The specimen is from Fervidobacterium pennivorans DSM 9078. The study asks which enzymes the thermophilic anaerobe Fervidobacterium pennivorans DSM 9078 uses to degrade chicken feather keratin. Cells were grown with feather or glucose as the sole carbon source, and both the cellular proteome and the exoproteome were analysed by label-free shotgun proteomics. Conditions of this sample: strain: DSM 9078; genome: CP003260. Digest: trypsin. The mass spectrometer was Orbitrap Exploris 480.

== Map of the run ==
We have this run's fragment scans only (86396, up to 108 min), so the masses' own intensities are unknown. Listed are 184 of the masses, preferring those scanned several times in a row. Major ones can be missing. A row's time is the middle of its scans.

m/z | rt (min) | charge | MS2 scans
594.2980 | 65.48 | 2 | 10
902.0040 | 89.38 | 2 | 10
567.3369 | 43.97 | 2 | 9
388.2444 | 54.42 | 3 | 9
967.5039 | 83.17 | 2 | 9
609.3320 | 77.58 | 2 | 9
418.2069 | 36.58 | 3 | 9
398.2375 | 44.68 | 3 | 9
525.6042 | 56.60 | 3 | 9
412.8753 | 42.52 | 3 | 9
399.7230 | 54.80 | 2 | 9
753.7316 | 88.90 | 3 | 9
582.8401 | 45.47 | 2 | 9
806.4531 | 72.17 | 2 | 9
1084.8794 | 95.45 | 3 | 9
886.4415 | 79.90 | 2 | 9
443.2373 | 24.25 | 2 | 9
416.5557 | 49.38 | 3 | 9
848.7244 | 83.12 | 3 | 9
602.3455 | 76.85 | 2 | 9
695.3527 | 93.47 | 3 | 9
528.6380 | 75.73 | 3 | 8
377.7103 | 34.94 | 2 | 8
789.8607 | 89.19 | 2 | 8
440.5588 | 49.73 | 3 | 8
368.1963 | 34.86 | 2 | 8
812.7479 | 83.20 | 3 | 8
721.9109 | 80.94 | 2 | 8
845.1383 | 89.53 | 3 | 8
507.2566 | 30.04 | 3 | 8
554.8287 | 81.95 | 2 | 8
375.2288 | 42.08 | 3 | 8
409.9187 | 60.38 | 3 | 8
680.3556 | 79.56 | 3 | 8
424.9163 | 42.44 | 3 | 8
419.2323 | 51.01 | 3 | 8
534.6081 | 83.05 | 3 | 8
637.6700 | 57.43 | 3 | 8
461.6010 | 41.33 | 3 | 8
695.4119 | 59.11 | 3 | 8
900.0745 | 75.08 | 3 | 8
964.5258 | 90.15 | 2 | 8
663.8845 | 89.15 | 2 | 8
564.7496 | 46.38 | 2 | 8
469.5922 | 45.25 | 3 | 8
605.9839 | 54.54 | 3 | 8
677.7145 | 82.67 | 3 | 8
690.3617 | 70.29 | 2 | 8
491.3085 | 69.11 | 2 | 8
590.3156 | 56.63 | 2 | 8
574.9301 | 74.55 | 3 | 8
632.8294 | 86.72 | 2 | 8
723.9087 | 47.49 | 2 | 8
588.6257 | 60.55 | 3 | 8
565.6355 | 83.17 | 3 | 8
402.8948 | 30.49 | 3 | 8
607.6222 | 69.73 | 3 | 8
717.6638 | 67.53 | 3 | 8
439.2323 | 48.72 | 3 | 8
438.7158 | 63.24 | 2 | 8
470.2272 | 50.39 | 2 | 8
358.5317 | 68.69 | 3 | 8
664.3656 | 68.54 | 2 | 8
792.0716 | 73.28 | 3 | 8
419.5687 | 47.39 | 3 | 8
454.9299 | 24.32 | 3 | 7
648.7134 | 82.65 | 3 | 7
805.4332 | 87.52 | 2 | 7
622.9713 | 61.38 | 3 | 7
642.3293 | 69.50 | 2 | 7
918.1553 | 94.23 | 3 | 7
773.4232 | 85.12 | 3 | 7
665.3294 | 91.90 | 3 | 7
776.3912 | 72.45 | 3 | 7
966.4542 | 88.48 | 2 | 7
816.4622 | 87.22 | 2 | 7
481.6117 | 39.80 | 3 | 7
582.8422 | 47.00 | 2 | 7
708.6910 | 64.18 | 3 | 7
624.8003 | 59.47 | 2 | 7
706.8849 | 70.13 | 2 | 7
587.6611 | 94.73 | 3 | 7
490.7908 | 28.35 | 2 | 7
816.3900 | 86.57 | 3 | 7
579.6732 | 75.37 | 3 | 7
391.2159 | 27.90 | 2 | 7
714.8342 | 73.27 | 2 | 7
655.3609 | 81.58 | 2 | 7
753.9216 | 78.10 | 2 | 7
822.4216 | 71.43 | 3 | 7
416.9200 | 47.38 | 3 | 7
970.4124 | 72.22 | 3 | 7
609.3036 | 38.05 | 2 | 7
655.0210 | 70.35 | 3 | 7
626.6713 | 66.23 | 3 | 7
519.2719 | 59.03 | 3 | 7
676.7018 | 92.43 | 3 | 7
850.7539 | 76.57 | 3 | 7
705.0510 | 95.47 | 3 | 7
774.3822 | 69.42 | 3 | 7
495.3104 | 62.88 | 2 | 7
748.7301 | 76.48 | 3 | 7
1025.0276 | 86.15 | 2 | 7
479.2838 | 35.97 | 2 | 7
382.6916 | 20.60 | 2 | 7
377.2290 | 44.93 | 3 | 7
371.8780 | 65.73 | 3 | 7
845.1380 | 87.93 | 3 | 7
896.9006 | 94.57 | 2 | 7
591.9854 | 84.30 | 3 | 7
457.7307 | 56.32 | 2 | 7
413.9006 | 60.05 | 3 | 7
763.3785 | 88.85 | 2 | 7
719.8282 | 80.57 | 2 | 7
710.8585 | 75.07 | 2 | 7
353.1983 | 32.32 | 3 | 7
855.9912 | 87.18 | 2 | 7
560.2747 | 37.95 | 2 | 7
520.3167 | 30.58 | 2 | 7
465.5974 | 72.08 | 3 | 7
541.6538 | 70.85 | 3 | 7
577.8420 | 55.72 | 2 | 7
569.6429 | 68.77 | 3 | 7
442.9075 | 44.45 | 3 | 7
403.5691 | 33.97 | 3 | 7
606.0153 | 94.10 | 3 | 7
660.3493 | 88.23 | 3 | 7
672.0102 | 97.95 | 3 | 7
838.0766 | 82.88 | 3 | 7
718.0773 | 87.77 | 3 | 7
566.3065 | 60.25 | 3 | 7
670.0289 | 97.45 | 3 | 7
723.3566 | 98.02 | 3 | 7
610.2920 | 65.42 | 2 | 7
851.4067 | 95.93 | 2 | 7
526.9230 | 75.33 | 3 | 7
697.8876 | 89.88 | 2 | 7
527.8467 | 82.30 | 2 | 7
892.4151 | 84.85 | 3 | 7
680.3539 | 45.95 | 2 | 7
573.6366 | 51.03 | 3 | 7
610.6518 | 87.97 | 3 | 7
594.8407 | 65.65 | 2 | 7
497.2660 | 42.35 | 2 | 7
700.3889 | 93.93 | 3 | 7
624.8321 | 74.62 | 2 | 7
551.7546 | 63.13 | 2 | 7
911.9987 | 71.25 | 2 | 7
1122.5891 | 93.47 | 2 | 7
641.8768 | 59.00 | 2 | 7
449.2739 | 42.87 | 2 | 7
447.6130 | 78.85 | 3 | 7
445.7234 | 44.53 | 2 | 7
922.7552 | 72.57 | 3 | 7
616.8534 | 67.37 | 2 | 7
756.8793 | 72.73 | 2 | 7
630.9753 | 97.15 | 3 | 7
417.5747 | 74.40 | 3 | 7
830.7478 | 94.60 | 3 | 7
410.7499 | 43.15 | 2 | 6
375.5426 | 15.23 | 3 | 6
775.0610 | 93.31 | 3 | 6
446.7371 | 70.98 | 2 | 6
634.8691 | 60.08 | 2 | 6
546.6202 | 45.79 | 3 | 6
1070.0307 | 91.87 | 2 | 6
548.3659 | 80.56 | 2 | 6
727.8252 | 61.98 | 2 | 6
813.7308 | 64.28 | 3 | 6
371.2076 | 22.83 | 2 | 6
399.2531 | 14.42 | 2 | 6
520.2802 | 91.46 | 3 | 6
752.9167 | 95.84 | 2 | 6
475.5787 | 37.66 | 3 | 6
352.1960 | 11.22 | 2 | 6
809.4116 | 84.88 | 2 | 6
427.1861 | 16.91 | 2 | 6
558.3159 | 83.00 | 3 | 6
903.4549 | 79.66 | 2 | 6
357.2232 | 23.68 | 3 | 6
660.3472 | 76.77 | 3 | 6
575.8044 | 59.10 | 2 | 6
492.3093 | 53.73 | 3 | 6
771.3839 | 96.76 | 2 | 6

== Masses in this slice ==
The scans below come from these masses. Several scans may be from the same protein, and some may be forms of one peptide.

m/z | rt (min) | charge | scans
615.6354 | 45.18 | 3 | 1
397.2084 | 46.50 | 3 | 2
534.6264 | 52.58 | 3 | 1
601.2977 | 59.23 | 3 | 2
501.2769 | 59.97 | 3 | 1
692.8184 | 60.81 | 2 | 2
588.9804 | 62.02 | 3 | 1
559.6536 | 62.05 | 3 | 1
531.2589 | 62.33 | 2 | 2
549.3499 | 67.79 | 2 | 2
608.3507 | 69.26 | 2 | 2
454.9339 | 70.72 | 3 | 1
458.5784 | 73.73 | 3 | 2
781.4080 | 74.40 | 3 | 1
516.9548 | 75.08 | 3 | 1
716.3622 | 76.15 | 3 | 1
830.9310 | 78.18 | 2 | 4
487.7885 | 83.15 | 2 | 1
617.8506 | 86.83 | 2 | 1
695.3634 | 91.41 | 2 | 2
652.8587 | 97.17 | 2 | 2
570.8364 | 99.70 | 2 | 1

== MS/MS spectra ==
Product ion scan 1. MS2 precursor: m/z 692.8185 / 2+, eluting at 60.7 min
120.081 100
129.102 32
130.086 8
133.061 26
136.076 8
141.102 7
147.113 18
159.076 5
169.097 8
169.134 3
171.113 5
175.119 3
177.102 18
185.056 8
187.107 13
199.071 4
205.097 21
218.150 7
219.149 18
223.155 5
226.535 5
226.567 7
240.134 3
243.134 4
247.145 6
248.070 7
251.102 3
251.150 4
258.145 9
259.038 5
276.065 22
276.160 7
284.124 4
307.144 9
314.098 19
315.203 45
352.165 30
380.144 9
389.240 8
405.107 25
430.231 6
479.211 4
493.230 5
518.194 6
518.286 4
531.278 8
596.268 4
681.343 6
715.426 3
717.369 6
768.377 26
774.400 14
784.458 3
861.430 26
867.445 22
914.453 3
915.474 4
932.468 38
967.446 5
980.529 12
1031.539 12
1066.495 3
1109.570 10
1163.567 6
Peak assignments: 129.102 = y1-H2O | 130.086 = y1-NH3 | 136.076 = Y immonium | 147.113 = y1 | 248.070 = a2 | 258.145 = y2-H2O | 276.065 = b2 | 380.144 = internal SYE | 389.240 = y3 | 405.107 = b3 | 479.211 = internal VSYE | 493.230 = internal SYEI | 518.194 = b4 | 518.286 = y4 | 681.343 = y5 | 768.377 = y6 | 867.445 = y7 | 980.529 = y8 | 1109.570 = y9
Assignment: DC(cam)ELVSYEIEK - confident, 99%
Protein: Ribosome maturation factor RimP (rimP, H9UC03)
Another precursor seems to contribute: GFFVASGSVTDPAK (2+), giving 205.097 = b2 | 218.150 = y2 | 315.203 = y3 | 352.165 = b3 | 430.231 = y4 | 531.278 = y5 | 774.400 = y8 | 861.430 = y9 | 932.468 = y10 | 1031.539 = y11

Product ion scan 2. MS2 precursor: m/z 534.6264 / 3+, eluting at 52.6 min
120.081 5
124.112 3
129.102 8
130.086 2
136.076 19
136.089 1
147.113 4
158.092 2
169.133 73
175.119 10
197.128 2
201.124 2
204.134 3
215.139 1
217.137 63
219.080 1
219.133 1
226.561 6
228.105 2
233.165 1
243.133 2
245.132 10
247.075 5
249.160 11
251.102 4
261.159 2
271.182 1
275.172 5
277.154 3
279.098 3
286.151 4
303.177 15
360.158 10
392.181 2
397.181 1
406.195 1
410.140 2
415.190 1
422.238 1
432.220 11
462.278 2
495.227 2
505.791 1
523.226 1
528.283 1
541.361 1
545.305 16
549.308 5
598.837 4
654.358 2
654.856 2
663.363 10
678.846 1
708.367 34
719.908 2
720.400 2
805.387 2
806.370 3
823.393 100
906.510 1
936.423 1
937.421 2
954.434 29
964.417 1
Peak assignments: 136.076 = Y immonium | 158.092 = y1-NH3 | 175.119 = y1 | 249.160 = a2 | 271.182 = y4²⁺ | 277.154 = b2 | 406.195 = b3 | 462.278 = y8²⁺ | 505.791 = y9²⁺ | 541.361 = y4 | 549.308 = y10²⁺ | 598.837 = y11²⁺ | 654.358 = y12-H2O²⁺ | 654.856 = y12-NH3²⁺ | 663.363 = y12²⁺ | 719.908 = y13²⁺ | 906.510 = y8-NH3
Assignment: YLEVSSPGLDRPLR - fairly confident, 90%
Protein: Ribosome maturation factor RimP (rimP, H9UC03)

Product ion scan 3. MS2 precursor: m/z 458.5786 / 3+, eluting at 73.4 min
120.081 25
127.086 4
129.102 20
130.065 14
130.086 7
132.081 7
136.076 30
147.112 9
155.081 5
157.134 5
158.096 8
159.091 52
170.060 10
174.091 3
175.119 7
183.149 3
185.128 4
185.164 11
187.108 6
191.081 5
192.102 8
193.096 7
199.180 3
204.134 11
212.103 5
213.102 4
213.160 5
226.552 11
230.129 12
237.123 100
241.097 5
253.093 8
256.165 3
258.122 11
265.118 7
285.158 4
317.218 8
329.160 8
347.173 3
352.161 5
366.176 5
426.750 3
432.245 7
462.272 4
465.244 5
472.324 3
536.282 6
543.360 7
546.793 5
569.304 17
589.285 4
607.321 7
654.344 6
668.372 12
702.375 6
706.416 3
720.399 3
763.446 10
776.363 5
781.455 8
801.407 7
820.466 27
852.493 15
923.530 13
Peak assignments: 129.102 = y1-H2O | 130.086 = y1-NH3 | 136.076 = Y immonium | 147.112 = y1 | 157.134 = internal AL-CO | 159.091 = W immonium | 185.128 = internal AL | 185.164 = internal LV-CO | 187.108 = y2-NH3 | 204.134 = y2 | 213.160 = internal LV | 230.129 = internal WA-CO | 237.123 = a2 | 253.093 = internal HD | 256.165 = internal AAL | 258.122 = internal WA | 265.118 = b2 | 285.158 = y5²⁺ | 317.218 = y3 | 329.160 = internal WAA | 352.161 = internal VHD | 366.176 = internal HDI | 426.750 = y8²⁺ | 432.245 = y4 | 462.272 = y9²⁺ | 465.244 = internal LVHD | 546.793 = y10-NH3²⁺ | 569.304 = y5 | 668.372 = y6 | 763.446 = y7-H2O | 781.455 = y7 | 852.493 = y8 | 923.530 = y9
Assignment: TYWAALVHDIGK - confident, 99%
Protein: Domain HDIG-containing protein (Ferpe_1607, H9UDS3)

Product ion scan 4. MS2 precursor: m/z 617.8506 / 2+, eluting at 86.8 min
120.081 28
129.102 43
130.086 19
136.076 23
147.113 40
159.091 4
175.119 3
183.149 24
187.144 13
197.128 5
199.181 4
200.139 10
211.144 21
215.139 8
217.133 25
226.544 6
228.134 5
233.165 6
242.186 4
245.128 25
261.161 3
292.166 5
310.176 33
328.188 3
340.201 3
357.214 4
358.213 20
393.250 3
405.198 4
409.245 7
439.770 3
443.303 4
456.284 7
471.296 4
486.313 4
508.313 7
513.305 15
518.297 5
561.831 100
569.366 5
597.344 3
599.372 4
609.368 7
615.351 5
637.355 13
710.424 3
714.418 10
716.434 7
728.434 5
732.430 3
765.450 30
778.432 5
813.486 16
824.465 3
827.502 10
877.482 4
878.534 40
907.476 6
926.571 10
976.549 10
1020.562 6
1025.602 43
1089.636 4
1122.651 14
Peak assignments: 120.081 = F immonium | 129.102 = y1-H2O | 130.086 = y1-NH3 | 147.113 = y1 | 187.144 = a2 | 197.128 = b2-H2O | 215.139 = b2 | 242.186 = y2-H2O | 778.432 = y6 | 907.476 = y7 | 1020.562 = y8
Assignment: LTLEEFEIIK - fairly confident, 90%
Protein: Domain HDIG-containing protein (Ferpe_1607, H9UDS3)

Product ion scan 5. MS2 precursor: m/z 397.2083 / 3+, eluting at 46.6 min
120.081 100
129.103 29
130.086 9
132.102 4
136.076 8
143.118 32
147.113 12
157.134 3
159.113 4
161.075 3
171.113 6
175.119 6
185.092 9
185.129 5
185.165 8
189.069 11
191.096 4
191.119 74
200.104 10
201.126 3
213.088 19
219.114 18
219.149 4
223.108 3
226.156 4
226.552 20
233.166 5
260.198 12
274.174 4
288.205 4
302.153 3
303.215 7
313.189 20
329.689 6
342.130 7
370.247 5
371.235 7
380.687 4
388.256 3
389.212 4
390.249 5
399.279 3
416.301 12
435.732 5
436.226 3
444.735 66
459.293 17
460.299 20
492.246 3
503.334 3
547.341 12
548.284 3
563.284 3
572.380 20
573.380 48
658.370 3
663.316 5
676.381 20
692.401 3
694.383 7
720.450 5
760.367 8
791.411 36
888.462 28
Peak assignments: 129.103 = y1-H2O | 130.086 = y1-NH3 | 147.113 = y1 | 161.075 = a2 | 189.069 = b2 | 274.174 = y4²⁺ | 302.153 = b3 | 303.215 = y2 | 329.689 = y5-H2O²⁺ | 342.130 = internal PDE | 416.301 = y3 | 435.732 = y7-H2O²⁺ | 436.226 = y7-NH3²⁺ | 444.735 = y7²⁺ | 547.341 = y4 | 658.370 = y5-H2O | 676.381 = y5 | 791.411 = y6 | 888.462 = y7
Assignment: MGLPDEMIRK - confident, 99%
Protein: Domain HDIG-containing protein (Ferpe_1607, H9UDS3)

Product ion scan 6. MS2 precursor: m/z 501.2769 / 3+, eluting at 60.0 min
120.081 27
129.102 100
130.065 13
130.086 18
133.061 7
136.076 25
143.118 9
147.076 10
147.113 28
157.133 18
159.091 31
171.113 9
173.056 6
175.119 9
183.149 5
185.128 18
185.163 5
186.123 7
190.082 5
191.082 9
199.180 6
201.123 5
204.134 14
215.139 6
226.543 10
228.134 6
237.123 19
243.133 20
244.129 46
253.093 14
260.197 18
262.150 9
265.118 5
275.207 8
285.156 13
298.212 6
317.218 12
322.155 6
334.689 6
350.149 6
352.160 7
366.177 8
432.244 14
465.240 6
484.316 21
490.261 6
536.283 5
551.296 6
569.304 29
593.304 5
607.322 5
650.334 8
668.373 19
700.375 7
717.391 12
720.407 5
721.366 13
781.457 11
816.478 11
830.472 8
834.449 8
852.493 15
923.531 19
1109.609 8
Against scan 3, this peptide measures about 128.09 Da heavier. The peaks in common include scan 3's y3, y4, y5, y5²⁺, y6, y7, y8 and y9.
Peak assignments: 129.102 = y1-H2O | 130.086 = y1-NH3 | 136.076 = Y immonium | 147.113 = y1 | 159.091 = W immonium | 186.123 = y2-H2O | 204.134 = y2 | 285.156 = y5²⁺ | 317.218 = y3 | 334.689 = y6²⁺ | 352.160 = internal VHD | 366.177 = internal HDI | 432.244 = y4 | 551.296 = y5-H2O | 569.304 = y5 | 593.304 = b10²⁺ | 650.334 = b5 | 668.373 = y6 | 721.366 = b6 | 781.457 = y7 | 834.449 = b7 | 852.493 = y8 | 923.531 = y9 | 1109.609 = y10
Assignment: KTYWAALVHDIGK - confident, 99%
Protein: Domain HDIG-containing protein (Ferpe_1607, H9UDS3)

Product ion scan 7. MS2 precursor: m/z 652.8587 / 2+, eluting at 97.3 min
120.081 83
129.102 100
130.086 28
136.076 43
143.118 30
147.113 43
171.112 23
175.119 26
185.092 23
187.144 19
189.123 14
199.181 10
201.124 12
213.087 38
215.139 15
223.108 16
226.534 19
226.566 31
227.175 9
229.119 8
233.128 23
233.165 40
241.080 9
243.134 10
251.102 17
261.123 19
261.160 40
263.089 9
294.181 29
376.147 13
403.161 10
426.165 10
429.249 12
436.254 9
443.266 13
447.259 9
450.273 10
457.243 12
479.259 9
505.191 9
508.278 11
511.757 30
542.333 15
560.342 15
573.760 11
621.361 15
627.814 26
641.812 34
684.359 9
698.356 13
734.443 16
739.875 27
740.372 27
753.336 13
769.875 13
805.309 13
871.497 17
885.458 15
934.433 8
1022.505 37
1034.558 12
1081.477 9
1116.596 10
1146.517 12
Peak assignments: 120.081 = F immonium | 171.112 = y2-H2O | 189.123 = y2 | 233.165 = a2 | 261.160 = b2 | 429.249 = b4-H2O | 447.259 = b4 | 542.333 = b5-H2O | 560.342 = b5 | 1116.596 = b10
Assignment: IFVSLIEEQGIG - fairly confident, 90%
Protein: Domain HDIG-containing protein (Ferpe_1607, H9UDS3)

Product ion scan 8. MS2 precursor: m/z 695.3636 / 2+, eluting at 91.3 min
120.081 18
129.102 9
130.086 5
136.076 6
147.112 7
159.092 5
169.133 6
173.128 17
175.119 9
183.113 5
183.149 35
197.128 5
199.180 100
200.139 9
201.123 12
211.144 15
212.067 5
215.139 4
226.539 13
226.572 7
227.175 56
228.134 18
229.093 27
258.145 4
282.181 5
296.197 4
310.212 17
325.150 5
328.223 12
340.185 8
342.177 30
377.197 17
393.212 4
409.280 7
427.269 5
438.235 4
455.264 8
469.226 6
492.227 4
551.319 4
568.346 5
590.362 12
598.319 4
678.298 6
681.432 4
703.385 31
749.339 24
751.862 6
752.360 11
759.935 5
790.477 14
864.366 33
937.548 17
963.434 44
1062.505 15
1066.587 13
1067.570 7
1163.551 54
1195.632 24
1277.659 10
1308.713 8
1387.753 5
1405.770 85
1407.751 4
Peak assignments: 159.092 = W immonium | 173.128 = internal TV-CO | 175.119 = y1 | 183.113 = internal TV-H2O | 197.128 = internal IT-H2O | 199.180 = a2 | 201.123 = internal TV | 215.139 = internal IT | 227.175 = b2 | 310.212 = b3-H2O | 328.223 = b3 | 377.197 = y3 | 409.280 = b4-H2O | 492.227 = y4 | 678.298 = y5 | 749.339 = y6 | 864.366 = y7 | 963.434 = y8 | 1062.505 = y9 | 1163.551 = y10
Assignment: IITVVDAWDAMR - confident, 99%
Protein: Domain HDIG-containing protein (Ferpe_1607, H9UDS3)
Another precursor seems to contribute: ILINNIPIEEFSLSSLRK (3+), giving 147.112 = y1 | 568.346 = b5 | 590.362 = y5 | 681.432 = b6 | 790.477 = y7 | 937.548 = y8 | 1066.587 = y9 | 1195.632 = y10 | 1308.713 = y11 | 1405.770 = y12

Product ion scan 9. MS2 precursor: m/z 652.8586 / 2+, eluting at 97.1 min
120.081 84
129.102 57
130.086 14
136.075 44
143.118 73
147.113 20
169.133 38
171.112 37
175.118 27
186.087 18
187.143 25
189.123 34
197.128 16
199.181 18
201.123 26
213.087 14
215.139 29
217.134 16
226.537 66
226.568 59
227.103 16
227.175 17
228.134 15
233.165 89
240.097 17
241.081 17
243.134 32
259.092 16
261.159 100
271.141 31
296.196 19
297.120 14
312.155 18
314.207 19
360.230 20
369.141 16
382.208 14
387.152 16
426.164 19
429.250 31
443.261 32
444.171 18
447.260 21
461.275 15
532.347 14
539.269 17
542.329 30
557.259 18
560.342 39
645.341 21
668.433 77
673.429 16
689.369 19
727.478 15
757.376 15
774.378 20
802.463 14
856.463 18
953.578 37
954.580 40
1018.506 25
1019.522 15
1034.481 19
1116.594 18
The same precursor as scan 7 and at about the same time. The peaks in common include scan 7's b2, b4, b5, b10 and y2.
Peak assignments: 120.081 = F immonium | 171.112 = y2-H2O | 189.123 = y2 | 228.134 = y3-H2O | 233.165 = a2 | 261.159 = b2 | 296.196 = internal SLI-H2O | 314.207 = internal SLI | 360.230 = b3 | 369.141 = internal EEQ-H2O | 387.152 = internal EEQ | 429.250 = b4-H2O | 444.171 = internal EEQG | 447.260 = b4 | 532.347 = a5 | 542.329 = b5-H2O | 560.342 = b5 | 673.429 = b6 | 802.463 = b7 | 1116.594 = b10
Assignment: IFVSLIEEQGIG - confident, 99%
Protein: Domain HDIG-containing protein (Ferpe_1607, H9UDS3)

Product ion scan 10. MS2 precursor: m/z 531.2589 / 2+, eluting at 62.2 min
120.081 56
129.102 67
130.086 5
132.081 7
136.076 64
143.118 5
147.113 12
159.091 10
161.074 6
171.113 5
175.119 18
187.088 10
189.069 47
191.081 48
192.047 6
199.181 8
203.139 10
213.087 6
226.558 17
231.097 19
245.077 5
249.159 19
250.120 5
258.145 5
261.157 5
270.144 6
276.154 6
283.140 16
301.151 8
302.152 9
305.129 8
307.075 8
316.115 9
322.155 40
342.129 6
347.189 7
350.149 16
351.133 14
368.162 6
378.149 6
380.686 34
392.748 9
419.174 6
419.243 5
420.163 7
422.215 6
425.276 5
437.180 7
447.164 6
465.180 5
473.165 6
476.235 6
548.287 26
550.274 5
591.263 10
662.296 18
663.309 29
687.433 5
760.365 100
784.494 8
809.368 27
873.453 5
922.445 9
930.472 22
Compared with scan 5, the neutral mass is about 128.10 Da lighter. The peaks in common include that scan's b2 and b3. Shifted by that mass: that scan's y2 to 175.119 (y1 here), y4 to 419.243 (y3 here), y5 to 548.287 (y4 here), y6 to 663.309 (y5 here), y7 to 760.365 (y6 here).
Peak assignments: 161.074 = a2 | 175.119 = y1 | 189.069 = b2 | 302.152 = b3 | 342.129 = internal PDE | 380.686 = y6²⁺ | 419.243 = y3 | 548.287 = y4 | 663.309 = y5 | 760.365 = y6 | 873.453 = y7 | 930.472 = y8
Assignment: MGLPDEMIR - confident, 99%
Protein: Domain HDIG-containing protein (Ferpe_1607, H9UDS3)

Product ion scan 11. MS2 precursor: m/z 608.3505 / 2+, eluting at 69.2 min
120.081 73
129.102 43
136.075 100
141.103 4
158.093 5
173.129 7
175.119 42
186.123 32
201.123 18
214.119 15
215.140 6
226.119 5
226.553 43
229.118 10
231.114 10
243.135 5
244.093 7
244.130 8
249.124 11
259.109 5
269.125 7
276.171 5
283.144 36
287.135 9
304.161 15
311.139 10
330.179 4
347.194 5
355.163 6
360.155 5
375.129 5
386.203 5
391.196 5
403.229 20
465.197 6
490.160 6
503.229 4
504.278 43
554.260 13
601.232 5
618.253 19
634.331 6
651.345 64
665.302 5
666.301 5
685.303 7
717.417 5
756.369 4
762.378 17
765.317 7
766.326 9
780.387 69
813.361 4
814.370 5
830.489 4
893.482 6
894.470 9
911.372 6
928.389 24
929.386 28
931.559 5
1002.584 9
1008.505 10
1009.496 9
Peak assignments: 129.102 = y1-H2O | 186.123 = a2 | 214.119 = b2 | 347.194 = y3 | 386.203 = b4 | 717.417 = y7 | 830.489 = y8 | 931.559 = y9 | 1002.584 = y10
Assignment: NVATLASLVAEK - fairly confident, 90%
Protein: Domain HDIG-containing protein (Ferpe_1607, H9UDS3)
Another precursor seems to contribute: YFKDMQDIEFTVER (3+), giving 175.119 = y1 | 304.161 = y2 | 311.139 = b2 | 403.229 = y3 | 504.278 = y4 | 554.260 = b4 | 651.345 = y5 | 685.303 = b5 | 780.387 = y6 | 813.361 = b6 | 928.389 = b7 | 1008.505 = y8

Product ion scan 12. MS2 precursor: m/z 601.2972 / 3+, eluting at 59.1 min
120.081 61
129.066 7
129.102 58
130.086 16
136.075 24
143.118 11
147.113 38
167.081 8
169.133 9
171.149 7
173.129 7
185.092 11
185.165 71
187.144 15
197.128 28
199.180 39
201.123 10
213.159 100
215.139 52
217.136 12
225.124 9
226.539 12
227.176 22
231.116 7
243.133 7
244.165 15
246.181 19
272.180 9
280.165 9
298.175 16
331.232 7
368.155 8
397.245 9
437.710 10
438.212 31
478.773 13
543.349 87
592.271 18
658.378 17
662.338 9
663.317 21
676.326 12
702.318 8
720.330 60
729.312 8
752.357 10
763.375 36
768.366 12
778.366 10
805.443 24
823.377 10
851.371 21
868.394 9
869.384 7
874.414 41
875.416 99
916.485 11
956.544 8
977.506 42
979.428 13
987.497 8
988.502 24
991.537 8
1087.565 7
Peak assignments: 120.081 = F immonium | 129.102 = y1-H2O | 130.086 = y1-NH3 | 147.113 = y1 | 215.139 = a2 | 225.124 = b2-H2O | 243.133 = b2 | 246.181 = y2 | 272.180 = y5²⁺ | 280.165 = internal PSI-H2O | 298.175 = internal PSI | 368.155 = internal TEH | 397.245 = internal PSIV | 543.349 = y5 | 592.271 = b5-H2O | 658.378 = y6 | 663.317 = b6-H2O | 720.330 = b7-H2O | 805.443 = y7 | 851.371 = b8-H2O | 869.384 = b8 | 916.485 = y8-NH3 | 979.428 = b9-H2O
Assignment: ELTEHAGMQFDPSIVK - fairly confident, 90%
Protein: Domain HDIG-containing protein (Ferpe_1607, H9UDS3)
Another precursor seems to contribute: IVIPDSEDALK (2+), giving 213.159 = b2 | 331.232 = y3 | 662.338 = y6 | 874.414 = y8 | 987.497 = y9

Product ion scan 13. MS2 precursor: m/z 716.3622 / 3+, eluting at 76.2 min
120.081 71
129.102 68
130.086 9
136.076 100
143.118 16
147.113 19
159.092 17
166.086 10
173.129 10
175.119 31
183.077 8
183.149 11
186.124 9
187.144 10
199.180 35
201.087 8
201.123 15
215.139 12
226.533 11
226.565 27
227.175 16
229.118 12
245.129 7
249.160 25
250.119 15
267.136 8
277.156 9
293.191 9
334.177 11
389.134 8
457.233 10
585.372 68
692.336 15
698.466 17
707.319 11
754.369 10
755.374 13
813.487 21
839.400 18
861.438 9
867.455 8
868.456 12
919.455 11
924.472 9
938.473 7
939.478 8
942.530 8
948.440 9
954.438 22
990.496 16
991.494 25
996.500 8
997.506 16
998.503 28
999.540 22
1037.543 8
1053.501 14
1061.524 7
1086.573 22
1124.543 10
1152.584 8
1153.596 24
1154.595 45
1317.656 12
Peak assignments: 136.076 = Y immonium | 159.092 = W immonium | 175.119 = y1 | 245.129 = y2-NH3 | 293.191 = y5²⁺ | 389.134 = internal SGED | 585.372 = y5 | 698.466 = y6 | 707.319 = b6 | 813.487 = y7 | 942.530 = y8 | 999.540 = y9 | 1061.524 = b10 | 1086.573 = y10
Assignment: WDGKGYPSGLSGEDIPLISR - fairly confident, 90%
Protein: Domain HDIG-containing protein (Ferpe_1607, H9UDS3)

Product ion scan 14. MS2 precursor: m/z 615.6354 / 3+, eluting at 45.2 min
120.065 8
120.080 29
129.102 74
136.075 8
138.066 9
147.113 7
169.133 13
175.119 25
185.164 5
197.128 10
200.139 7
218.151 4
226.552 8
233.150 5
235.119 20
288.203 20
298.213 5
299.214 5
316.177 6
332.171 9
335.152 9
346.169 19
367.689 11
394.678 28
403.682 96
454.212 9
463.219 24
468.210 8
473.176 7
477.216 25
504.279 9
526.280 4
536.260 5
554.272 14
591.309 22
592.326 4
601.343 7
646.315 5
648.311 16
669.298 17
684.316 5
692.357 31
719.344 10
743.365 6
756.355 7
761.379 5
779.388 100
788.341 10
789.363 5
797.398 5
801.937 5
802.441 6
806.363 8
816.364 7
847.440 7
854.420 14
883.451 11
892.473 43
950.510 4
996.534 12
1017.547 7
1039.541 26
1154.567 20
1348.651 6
Peak assignments: 120.080 = F immonium | 136.075 = Y immonium | 169.133 = internal PV-CO | 175.119 = y1 | 197.128 = internal PV | 235.119 = b2 | 288.203 = y2 | 316.177 = b3-H2O | 346.169 = b6²⁺ | 394.678 = b7-H2O²⁺ | 403.682 = b7²⁺ | 463.219 = internal DFLS | 468.210 = b8-H2O²⁺ | 473.176 = internal YGHD | 477.216 = b8²⁺ | 504.279 = y4 | 526.280 = a5 | 536.260 = b5-H2O | 554.272 = b5 | 591.309 = y5 | 646.315 = y11²⁺ | 669.298 = internal PVYGHD | 692.357 = y6 | 756.355 = y13²⁺ | 761.379 = y7-H2O | 779.388 = y7 | 788.341 = b7-H2O | 806.363 = b7 | 854.420 = y15²⁺ | 892.473 = y8 | 1039.541 = y9 | 1154.567 = y10 | 1348.651 = y12
Assignment: HPVYGHDFLSTSSELR - confident, 99%
Protein: Domain HDIG-containing protein (Ferpe_1607, H9UDS3)
Another precursor seems to contribute: LKGTLNTVAVKAPGFGDR (3+), giving 648.311 = y6 | 719.344 = y7 | 847.440 = y8 | 1017.547 = y10

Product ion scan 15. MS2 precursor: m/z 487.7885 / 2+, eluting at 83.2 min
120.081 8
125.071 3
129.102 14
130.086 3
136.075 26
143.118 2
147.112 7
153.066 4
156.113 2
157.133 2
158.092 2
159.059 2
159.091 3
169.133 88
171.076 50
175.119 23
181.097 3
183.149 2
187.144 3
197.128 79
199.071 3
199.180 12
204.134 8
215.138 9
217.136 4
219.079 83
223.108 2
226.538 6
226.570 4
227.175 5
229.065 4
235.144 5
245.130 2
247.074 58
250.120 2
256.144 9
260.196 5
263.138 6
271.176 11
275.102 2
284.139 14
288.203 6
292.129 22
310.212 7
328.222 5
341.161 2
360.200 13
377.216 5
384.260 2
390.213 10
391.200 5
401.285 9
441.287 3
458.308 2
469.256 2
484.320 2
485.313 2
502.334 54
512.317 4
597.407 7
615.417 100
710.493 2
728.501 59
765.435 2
Peak assignments: 158.092 = y1-NH3 | 175.119 = y1 | 187.144 = internal LT-CO | 197.128 = internal LT-H2O | 199.180 = internal IL-CO | 215.138 = internal LT | 217.136 = internal MI-CO | 219.079 = a2 | 227.175 = internal IL | 229.065 = b2-H2O | 245.130 = internal MI | 247.074 = b2 | 271.176 = y2-NH3 | 288.203 = y2 | 310.212 = internal ILT-H2O | 328.222 = internal ILT | 384.260 = y3-NH3 | 401.285 = y3 | 484.320 = y4-H2O | 502.334 = y4 | 597.407 = y5-H2O | 615.417 = y5 | 710.493 = y6-H2O | 728.501 = y6
Assignment: DMILTIIR - confident, 99%
Protein: Domain HDIG-containing protein (Ferpe_1607, H9UDS3)

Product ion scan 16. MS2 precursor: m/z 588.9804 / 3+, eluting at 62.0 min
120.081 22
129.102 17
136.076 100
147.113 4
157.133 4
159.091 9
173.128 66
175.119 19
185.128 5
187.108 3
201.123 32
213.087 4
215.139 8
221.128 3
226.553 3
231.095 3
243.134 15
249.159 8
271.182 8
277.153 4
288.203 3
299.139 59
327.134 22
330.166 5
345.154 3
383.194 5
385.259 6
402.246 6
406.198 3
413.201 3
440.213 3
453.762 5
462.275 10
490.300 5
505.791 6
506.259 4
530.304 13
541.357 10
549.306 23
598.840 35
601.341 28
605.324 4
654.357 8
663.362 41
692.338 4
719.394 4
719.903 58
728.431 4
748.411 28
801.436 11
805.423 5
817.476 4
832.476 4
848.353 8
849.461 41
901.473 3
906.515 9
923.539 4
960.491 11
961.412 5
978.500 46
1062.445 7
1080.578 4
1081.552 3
Against scan 2, this peptide measures about 163.06 Da heavier. Shared peaks include scan 2's y4, y4²⁺, y8²⁺, y9²⁺, y10²⁺, y11²⁺, y12²⁺ and y13²⁺. Moved by the same mass: that scan's b2 to 440.213 (b3 here).
Peak assignments: 136.076 = Y immonium | 175.119 = y1 | 187.108 = internal VS | 215.139 = internal LE-CO | 243.134 = internal LE | 249.159 = internal YL-CO | 271.182 = y4²⁺ | 277.153 = internal YL | 288.203 = y2 | 299.139 = a2 | 327.134 = b2 | 383.194 = internal PGLD | 385.259 = y3 | 406.198 = internal YLE | 440.213 = b3 | 453.762 = y8-NH3²⁺ | 462.275 = y8²⁺ | 505.791 = y9²⁺ | 541.357 = y4 | 549.306 = y10²⁺ | 598.840 = y11²⁺ | 654.357 = y12-H2O²⁺ | 663.362 = y12²⁺ | 719.903 = y13²⁺ | 801.436 = y14²⁺ | 906.515 = y8-NH3 | 923.539 = y8 | 1080.578 = y10-NH3
Assignment: YYLEVSSPGLDRPLR - confident, 99%
Protein: Ribosome maturation factor RimP (rimP, H9UC03)

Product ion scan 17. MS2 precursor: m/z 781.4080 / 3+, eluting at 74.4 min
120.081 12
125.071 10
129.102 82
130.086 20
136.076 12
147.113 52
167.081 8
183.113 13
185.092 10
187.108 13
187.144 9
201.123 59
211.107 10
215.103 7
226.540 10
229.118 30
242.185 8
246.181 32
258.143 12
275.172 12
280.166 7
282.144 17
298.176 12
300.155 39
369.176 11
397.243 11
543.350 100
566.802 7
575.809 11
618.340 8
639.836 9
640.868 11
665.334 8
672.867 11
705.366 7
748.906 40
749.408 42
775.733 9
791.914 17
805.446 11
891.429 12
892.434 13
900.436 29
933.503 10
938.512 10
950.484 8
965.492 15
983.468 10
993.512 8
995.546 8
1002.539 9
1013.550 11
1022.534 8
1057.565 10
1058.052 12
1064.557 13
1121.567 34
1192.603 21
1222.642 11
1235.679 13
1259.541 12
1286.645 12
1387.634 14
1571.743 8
Compared with scan 12, this peptide measures about 540.33 Da heavier. Shared peaks include scan 12's y1, y2, y5 and y7.
Peak assignments: 120.081 = F immonium | 129.102 = y1-H2O | 130.086 = y1-NH3 | 147.113 = y1 | 167.081 = internal PS-H2O | 185.092 = internal PS | 201.123 = a2 | 211.107 = b2-H2O | 229.118 = b2 | 242.185 = internal LK | 246.181 = y2 | 258.143 = internal KE | 280.166 = internal PSI-H2O | 282.144 = b3-H2O | 298.176 = internal PSI | 300.155 = b3 | 397.243 = internal PSIV | 543.350 = y5 | 566.802 = b10-H2O²⁺ | 575.809 = b10²⁺ | 639.836 = b12²⁺ | 665.334 = y12²⁺ | 705.366 = y19³⁺ | 775.733 = prec-NH3³⁺ | 805.446 = y7 | 891.429 = b16-H2O²⁺ | 892.434 = y16-H2O²⁺ | 900.436 = b16²⁺ | 933.503 = y8 | 965.492 = y17²⁺ | 983.468 = b18-H2O²⁺ | 995.546 = b9-H2O | 1013.550 = b9 | 1121.567 = y10 | 1192.603 = y11
Assignment: EVALKELTEHAGMQFDPSIVK - confident, 99%
Protein: Domain HDIG-containing protein (Ferpe_1607, H9UDS3)

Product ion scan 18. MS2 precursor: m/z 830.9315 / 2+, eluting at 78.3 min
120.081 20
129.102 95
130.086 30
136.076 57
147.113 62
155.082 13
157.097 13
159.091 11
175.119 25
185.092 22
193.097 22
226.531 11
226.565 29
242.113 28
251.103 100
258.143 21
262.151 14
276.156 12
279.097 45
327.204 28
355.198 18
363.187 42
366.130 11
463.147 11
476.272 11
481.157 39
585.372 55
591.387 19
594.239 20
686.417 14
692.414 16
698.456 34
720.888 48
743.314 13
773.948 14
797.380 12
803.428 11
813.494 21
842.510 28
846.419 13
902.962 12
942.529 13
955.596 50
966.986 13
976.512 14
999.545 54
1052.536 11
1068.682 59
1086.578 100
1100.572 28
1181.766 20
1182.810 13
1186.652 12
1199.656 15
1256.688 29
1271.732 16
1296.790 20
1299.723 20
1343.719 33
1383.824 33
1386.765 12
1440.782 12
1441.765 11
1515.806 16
Compared with scan 13, this peptide measures about 486.22 Da lighter. Shared peaks include that scan's y1, y5, y6, y8, y9 and y10.
Peak assignments: 136.076 = Y immonium | 175.119 = y1 | 193.097 = a2 | 242.113 = internal PSG | 258.143 = internal SGL | 262.151 = y2 | 355.198 = internal PSGL | 585.372 = y5 | 698.456 = y6 | 720.888 = y14²⁺ | 942.529 = y8 | 999.545 = y9 | 1086.578 = y10 | 1199.656 = y11 | 1256.688 = y12 | 1343.719 = y13 | 1440.782 = y14
Assignment: GYPSGLSGEDIPLISR - confident, 99%
Protein: Domain HDIG-containing protein (Ferpe_1607, H9UDS3)

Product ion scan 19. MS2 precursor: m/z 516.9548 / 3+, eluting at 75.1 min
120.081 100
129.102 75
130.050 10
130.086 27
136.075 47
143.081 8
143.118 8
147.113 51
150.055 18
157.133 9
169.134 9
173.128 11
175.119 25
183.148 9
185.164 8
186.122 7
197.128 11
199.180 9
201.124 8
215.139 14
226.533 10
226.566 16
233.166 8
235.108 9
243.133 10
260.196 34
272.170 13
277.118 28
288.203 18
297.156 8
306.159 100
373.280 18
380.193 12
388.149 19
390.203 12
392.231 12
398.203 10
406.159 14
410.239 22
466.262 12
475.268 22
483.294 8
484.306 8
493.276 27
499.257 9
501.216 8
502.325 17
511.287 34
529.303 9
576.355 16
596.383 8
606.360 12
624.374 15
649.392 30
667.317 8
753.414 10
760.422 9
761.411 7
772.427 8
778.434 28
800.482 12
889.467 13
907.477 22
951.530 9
Relative to scan 4, the neutral mass is about 314.16 Da heavier. Shared peaks include that scan's y1, y6 and y7. Shifted by that mass: scan 4's b2 to 529.303 (b5 here).
Peak assignments: 120.081 = F immonium | 129.102 = y1-H2O | 130.086 = y1-NH3 | 147.113 = y1 | 260.196 = y2 | 297.156 = b3-H2O | 373.280 = y3 | 388.149 = internal EEF-H2O | 390.203 = internal FEI | 406.159 = internal EEF | 410.239 = b4-H2O | 502.325 = y4 | 529.303 = b5 | 624.374 = b6-H2O | 649.392 = y5 | 753.414 = b7-H2O | 760.422 = y6-H2O | 761.411 = y6-NH3 | 778.434 = y6 | 889.467 = y7-H2O | 907.477 = y7
Assignment: EGKLTLEEFEIIK - confident, 99%
Protein: Domain HDIG-containing protein (Ferpe_1607, H9UDS3)

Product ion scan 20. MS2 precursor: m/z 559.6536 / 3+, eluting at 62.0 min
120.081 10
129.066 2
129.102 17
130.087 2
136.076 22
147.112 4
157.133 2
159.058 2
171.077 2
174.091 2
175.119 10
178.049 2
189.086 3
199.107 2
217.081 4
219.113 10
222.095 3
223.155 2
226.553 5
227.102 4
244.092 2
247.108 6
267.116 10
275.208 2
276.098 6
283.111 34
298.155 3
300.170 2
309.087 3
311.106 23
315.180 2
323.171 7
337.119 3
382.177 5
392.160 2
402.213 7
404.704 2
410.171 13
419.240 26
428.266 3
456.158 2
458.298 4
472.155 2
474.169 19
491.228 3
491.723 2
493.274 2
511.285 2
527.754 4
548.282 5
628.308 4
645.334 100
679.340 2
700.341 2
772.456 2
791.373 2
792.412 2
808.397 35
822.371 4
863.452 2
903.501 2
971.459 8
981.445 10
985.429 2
Peak assignments: none made
Assignment: unidentified
Seems to contain ions of: M(ox)YYPEPFR (2+), giving 175.119 = y1 | 311.106 = b2 | 419.240 = y3 | 474.169 = b3 | 548.282 = y4 | 645.334 = y5 | 808.397 = y6 | 971.459 = y7

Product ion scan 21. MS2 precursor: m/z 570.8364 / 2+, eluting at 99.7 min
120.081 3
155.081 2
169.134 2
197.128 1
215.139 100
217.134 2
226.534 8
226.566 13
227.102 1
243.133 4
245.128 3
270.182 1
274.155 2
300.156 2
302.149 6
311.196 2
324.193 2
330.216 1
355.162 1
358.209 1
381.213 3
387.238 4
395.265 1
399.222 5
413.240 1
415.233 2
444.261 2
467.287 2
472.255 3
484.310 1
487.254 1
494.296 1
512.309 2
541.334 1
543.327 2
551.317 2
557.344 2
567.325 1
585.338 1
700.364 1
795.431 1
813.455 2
Peak assignments: none made
Assignment: no peptide assigned

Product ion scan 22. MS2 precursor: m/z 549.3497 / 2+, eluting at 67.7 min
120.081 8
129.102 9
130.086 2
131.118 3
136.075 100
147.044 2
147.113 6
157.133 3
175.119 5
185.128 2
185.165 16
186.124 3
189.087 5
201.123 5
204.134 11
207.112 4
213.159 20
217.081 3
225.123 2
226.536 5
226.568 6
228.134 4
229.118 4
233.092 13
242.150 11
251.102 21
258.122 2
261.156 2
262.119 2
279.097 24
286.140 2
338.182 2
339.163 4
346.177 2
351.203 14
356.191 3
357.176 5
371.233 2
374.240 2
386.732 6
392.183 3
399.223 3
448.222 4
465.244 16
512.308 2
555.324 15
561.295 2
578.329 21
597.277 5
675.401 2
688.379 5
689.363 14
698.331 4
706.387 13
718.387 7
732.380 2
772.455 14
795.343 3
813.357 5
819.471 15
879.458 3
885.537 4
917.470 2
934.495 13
Peak assignments: 129.102 = y1-H2O | 130.086 = y1-NH3 | 147.113 = y1 | 185.165 = a2 | 213.159 = b2 | 261.156 = y2 | 374.240 = y3 | 386.732 = y7²⁺ | 675.401 = y6 | 772.455 = y7 | 885.537 = y8
Assignment: IVIPSTILNK - fairly confident, 90%
Protein: Domain HDIG-containing protein (Ferpe_1607, H9UDS3)
Another precursor seems to contribute: YDIQLNFGK (2+), giving 204.134 = y2 | 279.097 = b2 | 351.203 = y3 | 392.183 = b3 | 465.244 = y4 | 578.329 = y5 | 706.387 = y6 | 819.471 = y7 | 934.495 = y8

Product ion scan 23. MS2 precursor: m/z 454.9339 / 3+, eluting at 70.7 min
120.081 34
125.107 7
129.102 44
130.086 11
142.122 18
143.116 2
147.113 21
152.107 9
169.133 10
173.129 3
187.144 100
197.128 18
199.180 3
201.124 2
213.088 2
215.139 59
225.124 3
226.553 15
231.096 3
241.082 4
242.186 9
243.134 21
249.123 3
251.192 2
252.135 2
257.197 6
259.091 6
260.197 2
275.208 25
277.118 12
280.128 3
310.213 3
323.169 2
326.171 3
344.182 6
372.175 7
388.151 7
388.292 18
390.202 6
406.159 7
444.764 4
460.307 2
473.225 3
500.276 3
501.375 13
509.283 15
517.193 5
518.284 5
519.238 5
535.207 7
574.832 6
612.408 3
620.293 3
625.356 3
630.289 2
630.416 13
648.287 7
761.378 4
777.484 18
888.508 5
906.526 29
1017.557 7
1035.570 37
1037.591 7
Compared with scan 4, this peptide measures about 128.09 Da heavier. Shared peaks include that scan's b2 and y1. Moved by the same mass: that scan's y6 to 906.526 (y7 here), y7 to 1035.570 (y8 here).
Peak assignments: 120.081 = F immonium | 129.102 = y1-H2O | 130.086 = y1-NH3 | 147.113 = y1 | 187.144 = a2 | 197.128 = b2-H2O | 215.139 = b2 | 225.124 = internal LE-H2O | 231.096 = internal EE-CO | 241.082 = internal EE-H2O | 242.186 = internal IK | 243.134 = internal LE | 249.123 = internal EF-CO | 251.192 = y4²⁺ | 257.197 = y2-H2O | 259.091 = internal EE | 275.208 = y2 | 277.118 = internal EF | 310.213 = b3-H2O | 326.171 = internal TLE-H2O | 344.182 = internal TLE | 372.175 = internal LEE | 388.151 = internal EEF-H2O | 388.292 = y3 | 390.202 = internal FEI | 406.159 = internal EEF | 444.764 = y7-H2O²⁺ | 473.225 = internal TLEE | 501.375 = y4 | 509.283 = y8-H2O²⁺ | 518.284 = y8²⁺ | 574.832 = y9²⁺ | 612.408 = y5-H2O | 625.356 = y10²⁺ | 630.416 = y5 | 777.484 = y6 | 888.508 = y7-H2O | 906.526 = y7 | 1017.557 = y8-H2O | 1035.570 = y8
Assignment: LTLEEFEIIKK - confident, 99%
Protein: Domain HDIG-containing protein (Ferpe_1607, H9UDS3)

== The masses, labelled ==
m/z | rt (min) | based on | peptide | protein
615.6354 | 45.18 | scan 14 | HPVYGHDFLSTSSELR | Domain HDIG-containing protein (H9UDS3)
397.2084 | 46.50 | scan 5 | MGLPDEMIRK | Domain HDIG-containing protein (H9UDS3)
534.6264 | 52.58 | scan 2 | YLEVSSPGLDRPLR | rimP
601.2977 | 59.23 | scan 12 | ELTEHAGMQFDPSIVK | Domain HDIG-containing protein (H9UDS3)
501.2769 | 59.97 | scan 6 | KTYWAALVHDIGK | Domain HDIG-containing protein (H9UDS3)
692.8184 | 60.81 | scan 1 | DC(cam)ELVSYEIEK | rimP
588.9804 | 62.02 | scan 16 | YYLEVSSPGLDRPLR | rimP
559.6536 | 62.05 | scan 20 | no label | -
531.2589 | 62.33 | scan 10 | MGLPDEMIR | Domain HDIG-containing protein (H9UDS3)
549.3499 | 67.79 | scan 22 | IVIPSTILNK | Domain HDIG-containing protein (H9UDS3)
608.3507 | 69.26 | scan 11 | NVATLASLVAEK | Domain HDIG-containing protein (H9UDS3)
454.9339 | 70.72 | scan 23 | LTLEEFEIIKK | Domain HDIG-containing protein (H9UDS3)
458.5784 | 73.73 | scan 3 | TYWAALVHDIGK | Domain HDIG-containing protein (H9UDS3)
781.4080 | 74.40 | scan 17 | EVALKELTEHAGMQFDPSIVK | Domain HDIG-containing protein (H9UDS3)
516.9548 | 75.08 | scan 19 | EGKLTLEEFEIIK | Domain HDIG-containing protein (H9UDS3)
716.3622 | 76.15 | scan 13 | WDGKGYPSGLSGEDIPLISR | Domain HDIG-containing protein (H9UDS3)
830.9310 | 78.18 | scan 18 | GYPSGLSGEDIPLISR | Domain HDIG-containing protein (H9UDS3)
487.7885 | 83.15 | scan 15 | DMILTIIR | Domain HDIG-containing protein (H9UDS3)
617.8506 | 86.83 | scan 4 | LTLEEFEIIK | Domain HDIG-containing protein (H9UDS3)
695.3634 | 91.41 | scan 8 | IITVVDAWDAMR | Domain HDIG-containing protein (H9UDS3)
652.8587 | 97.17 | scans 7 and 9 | IFVSLIEEQGIG | Domain HDIG-containing protein (H9UDS3)
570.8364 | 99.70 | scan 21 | no label | -

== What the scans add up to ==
- Scans 1, 2 and 16: 3 peptides of Ribosome maturation factor RimP (rimP, H9UC03). These scans cover residues 56-66 and 78-92 of its 153 residues.
- Scans 3, 4, 5, 6, 7, 8, 9, 10, 11, 12, 13, 14, 15, 17, 18, 19, 22 and 23: 17 peptides of Domain HDIG-containing protein (Ferpe_1607, H9UDS3). These scans cover residues 199-206, 221-294, 307-338 and 350-382 of its 382 residues.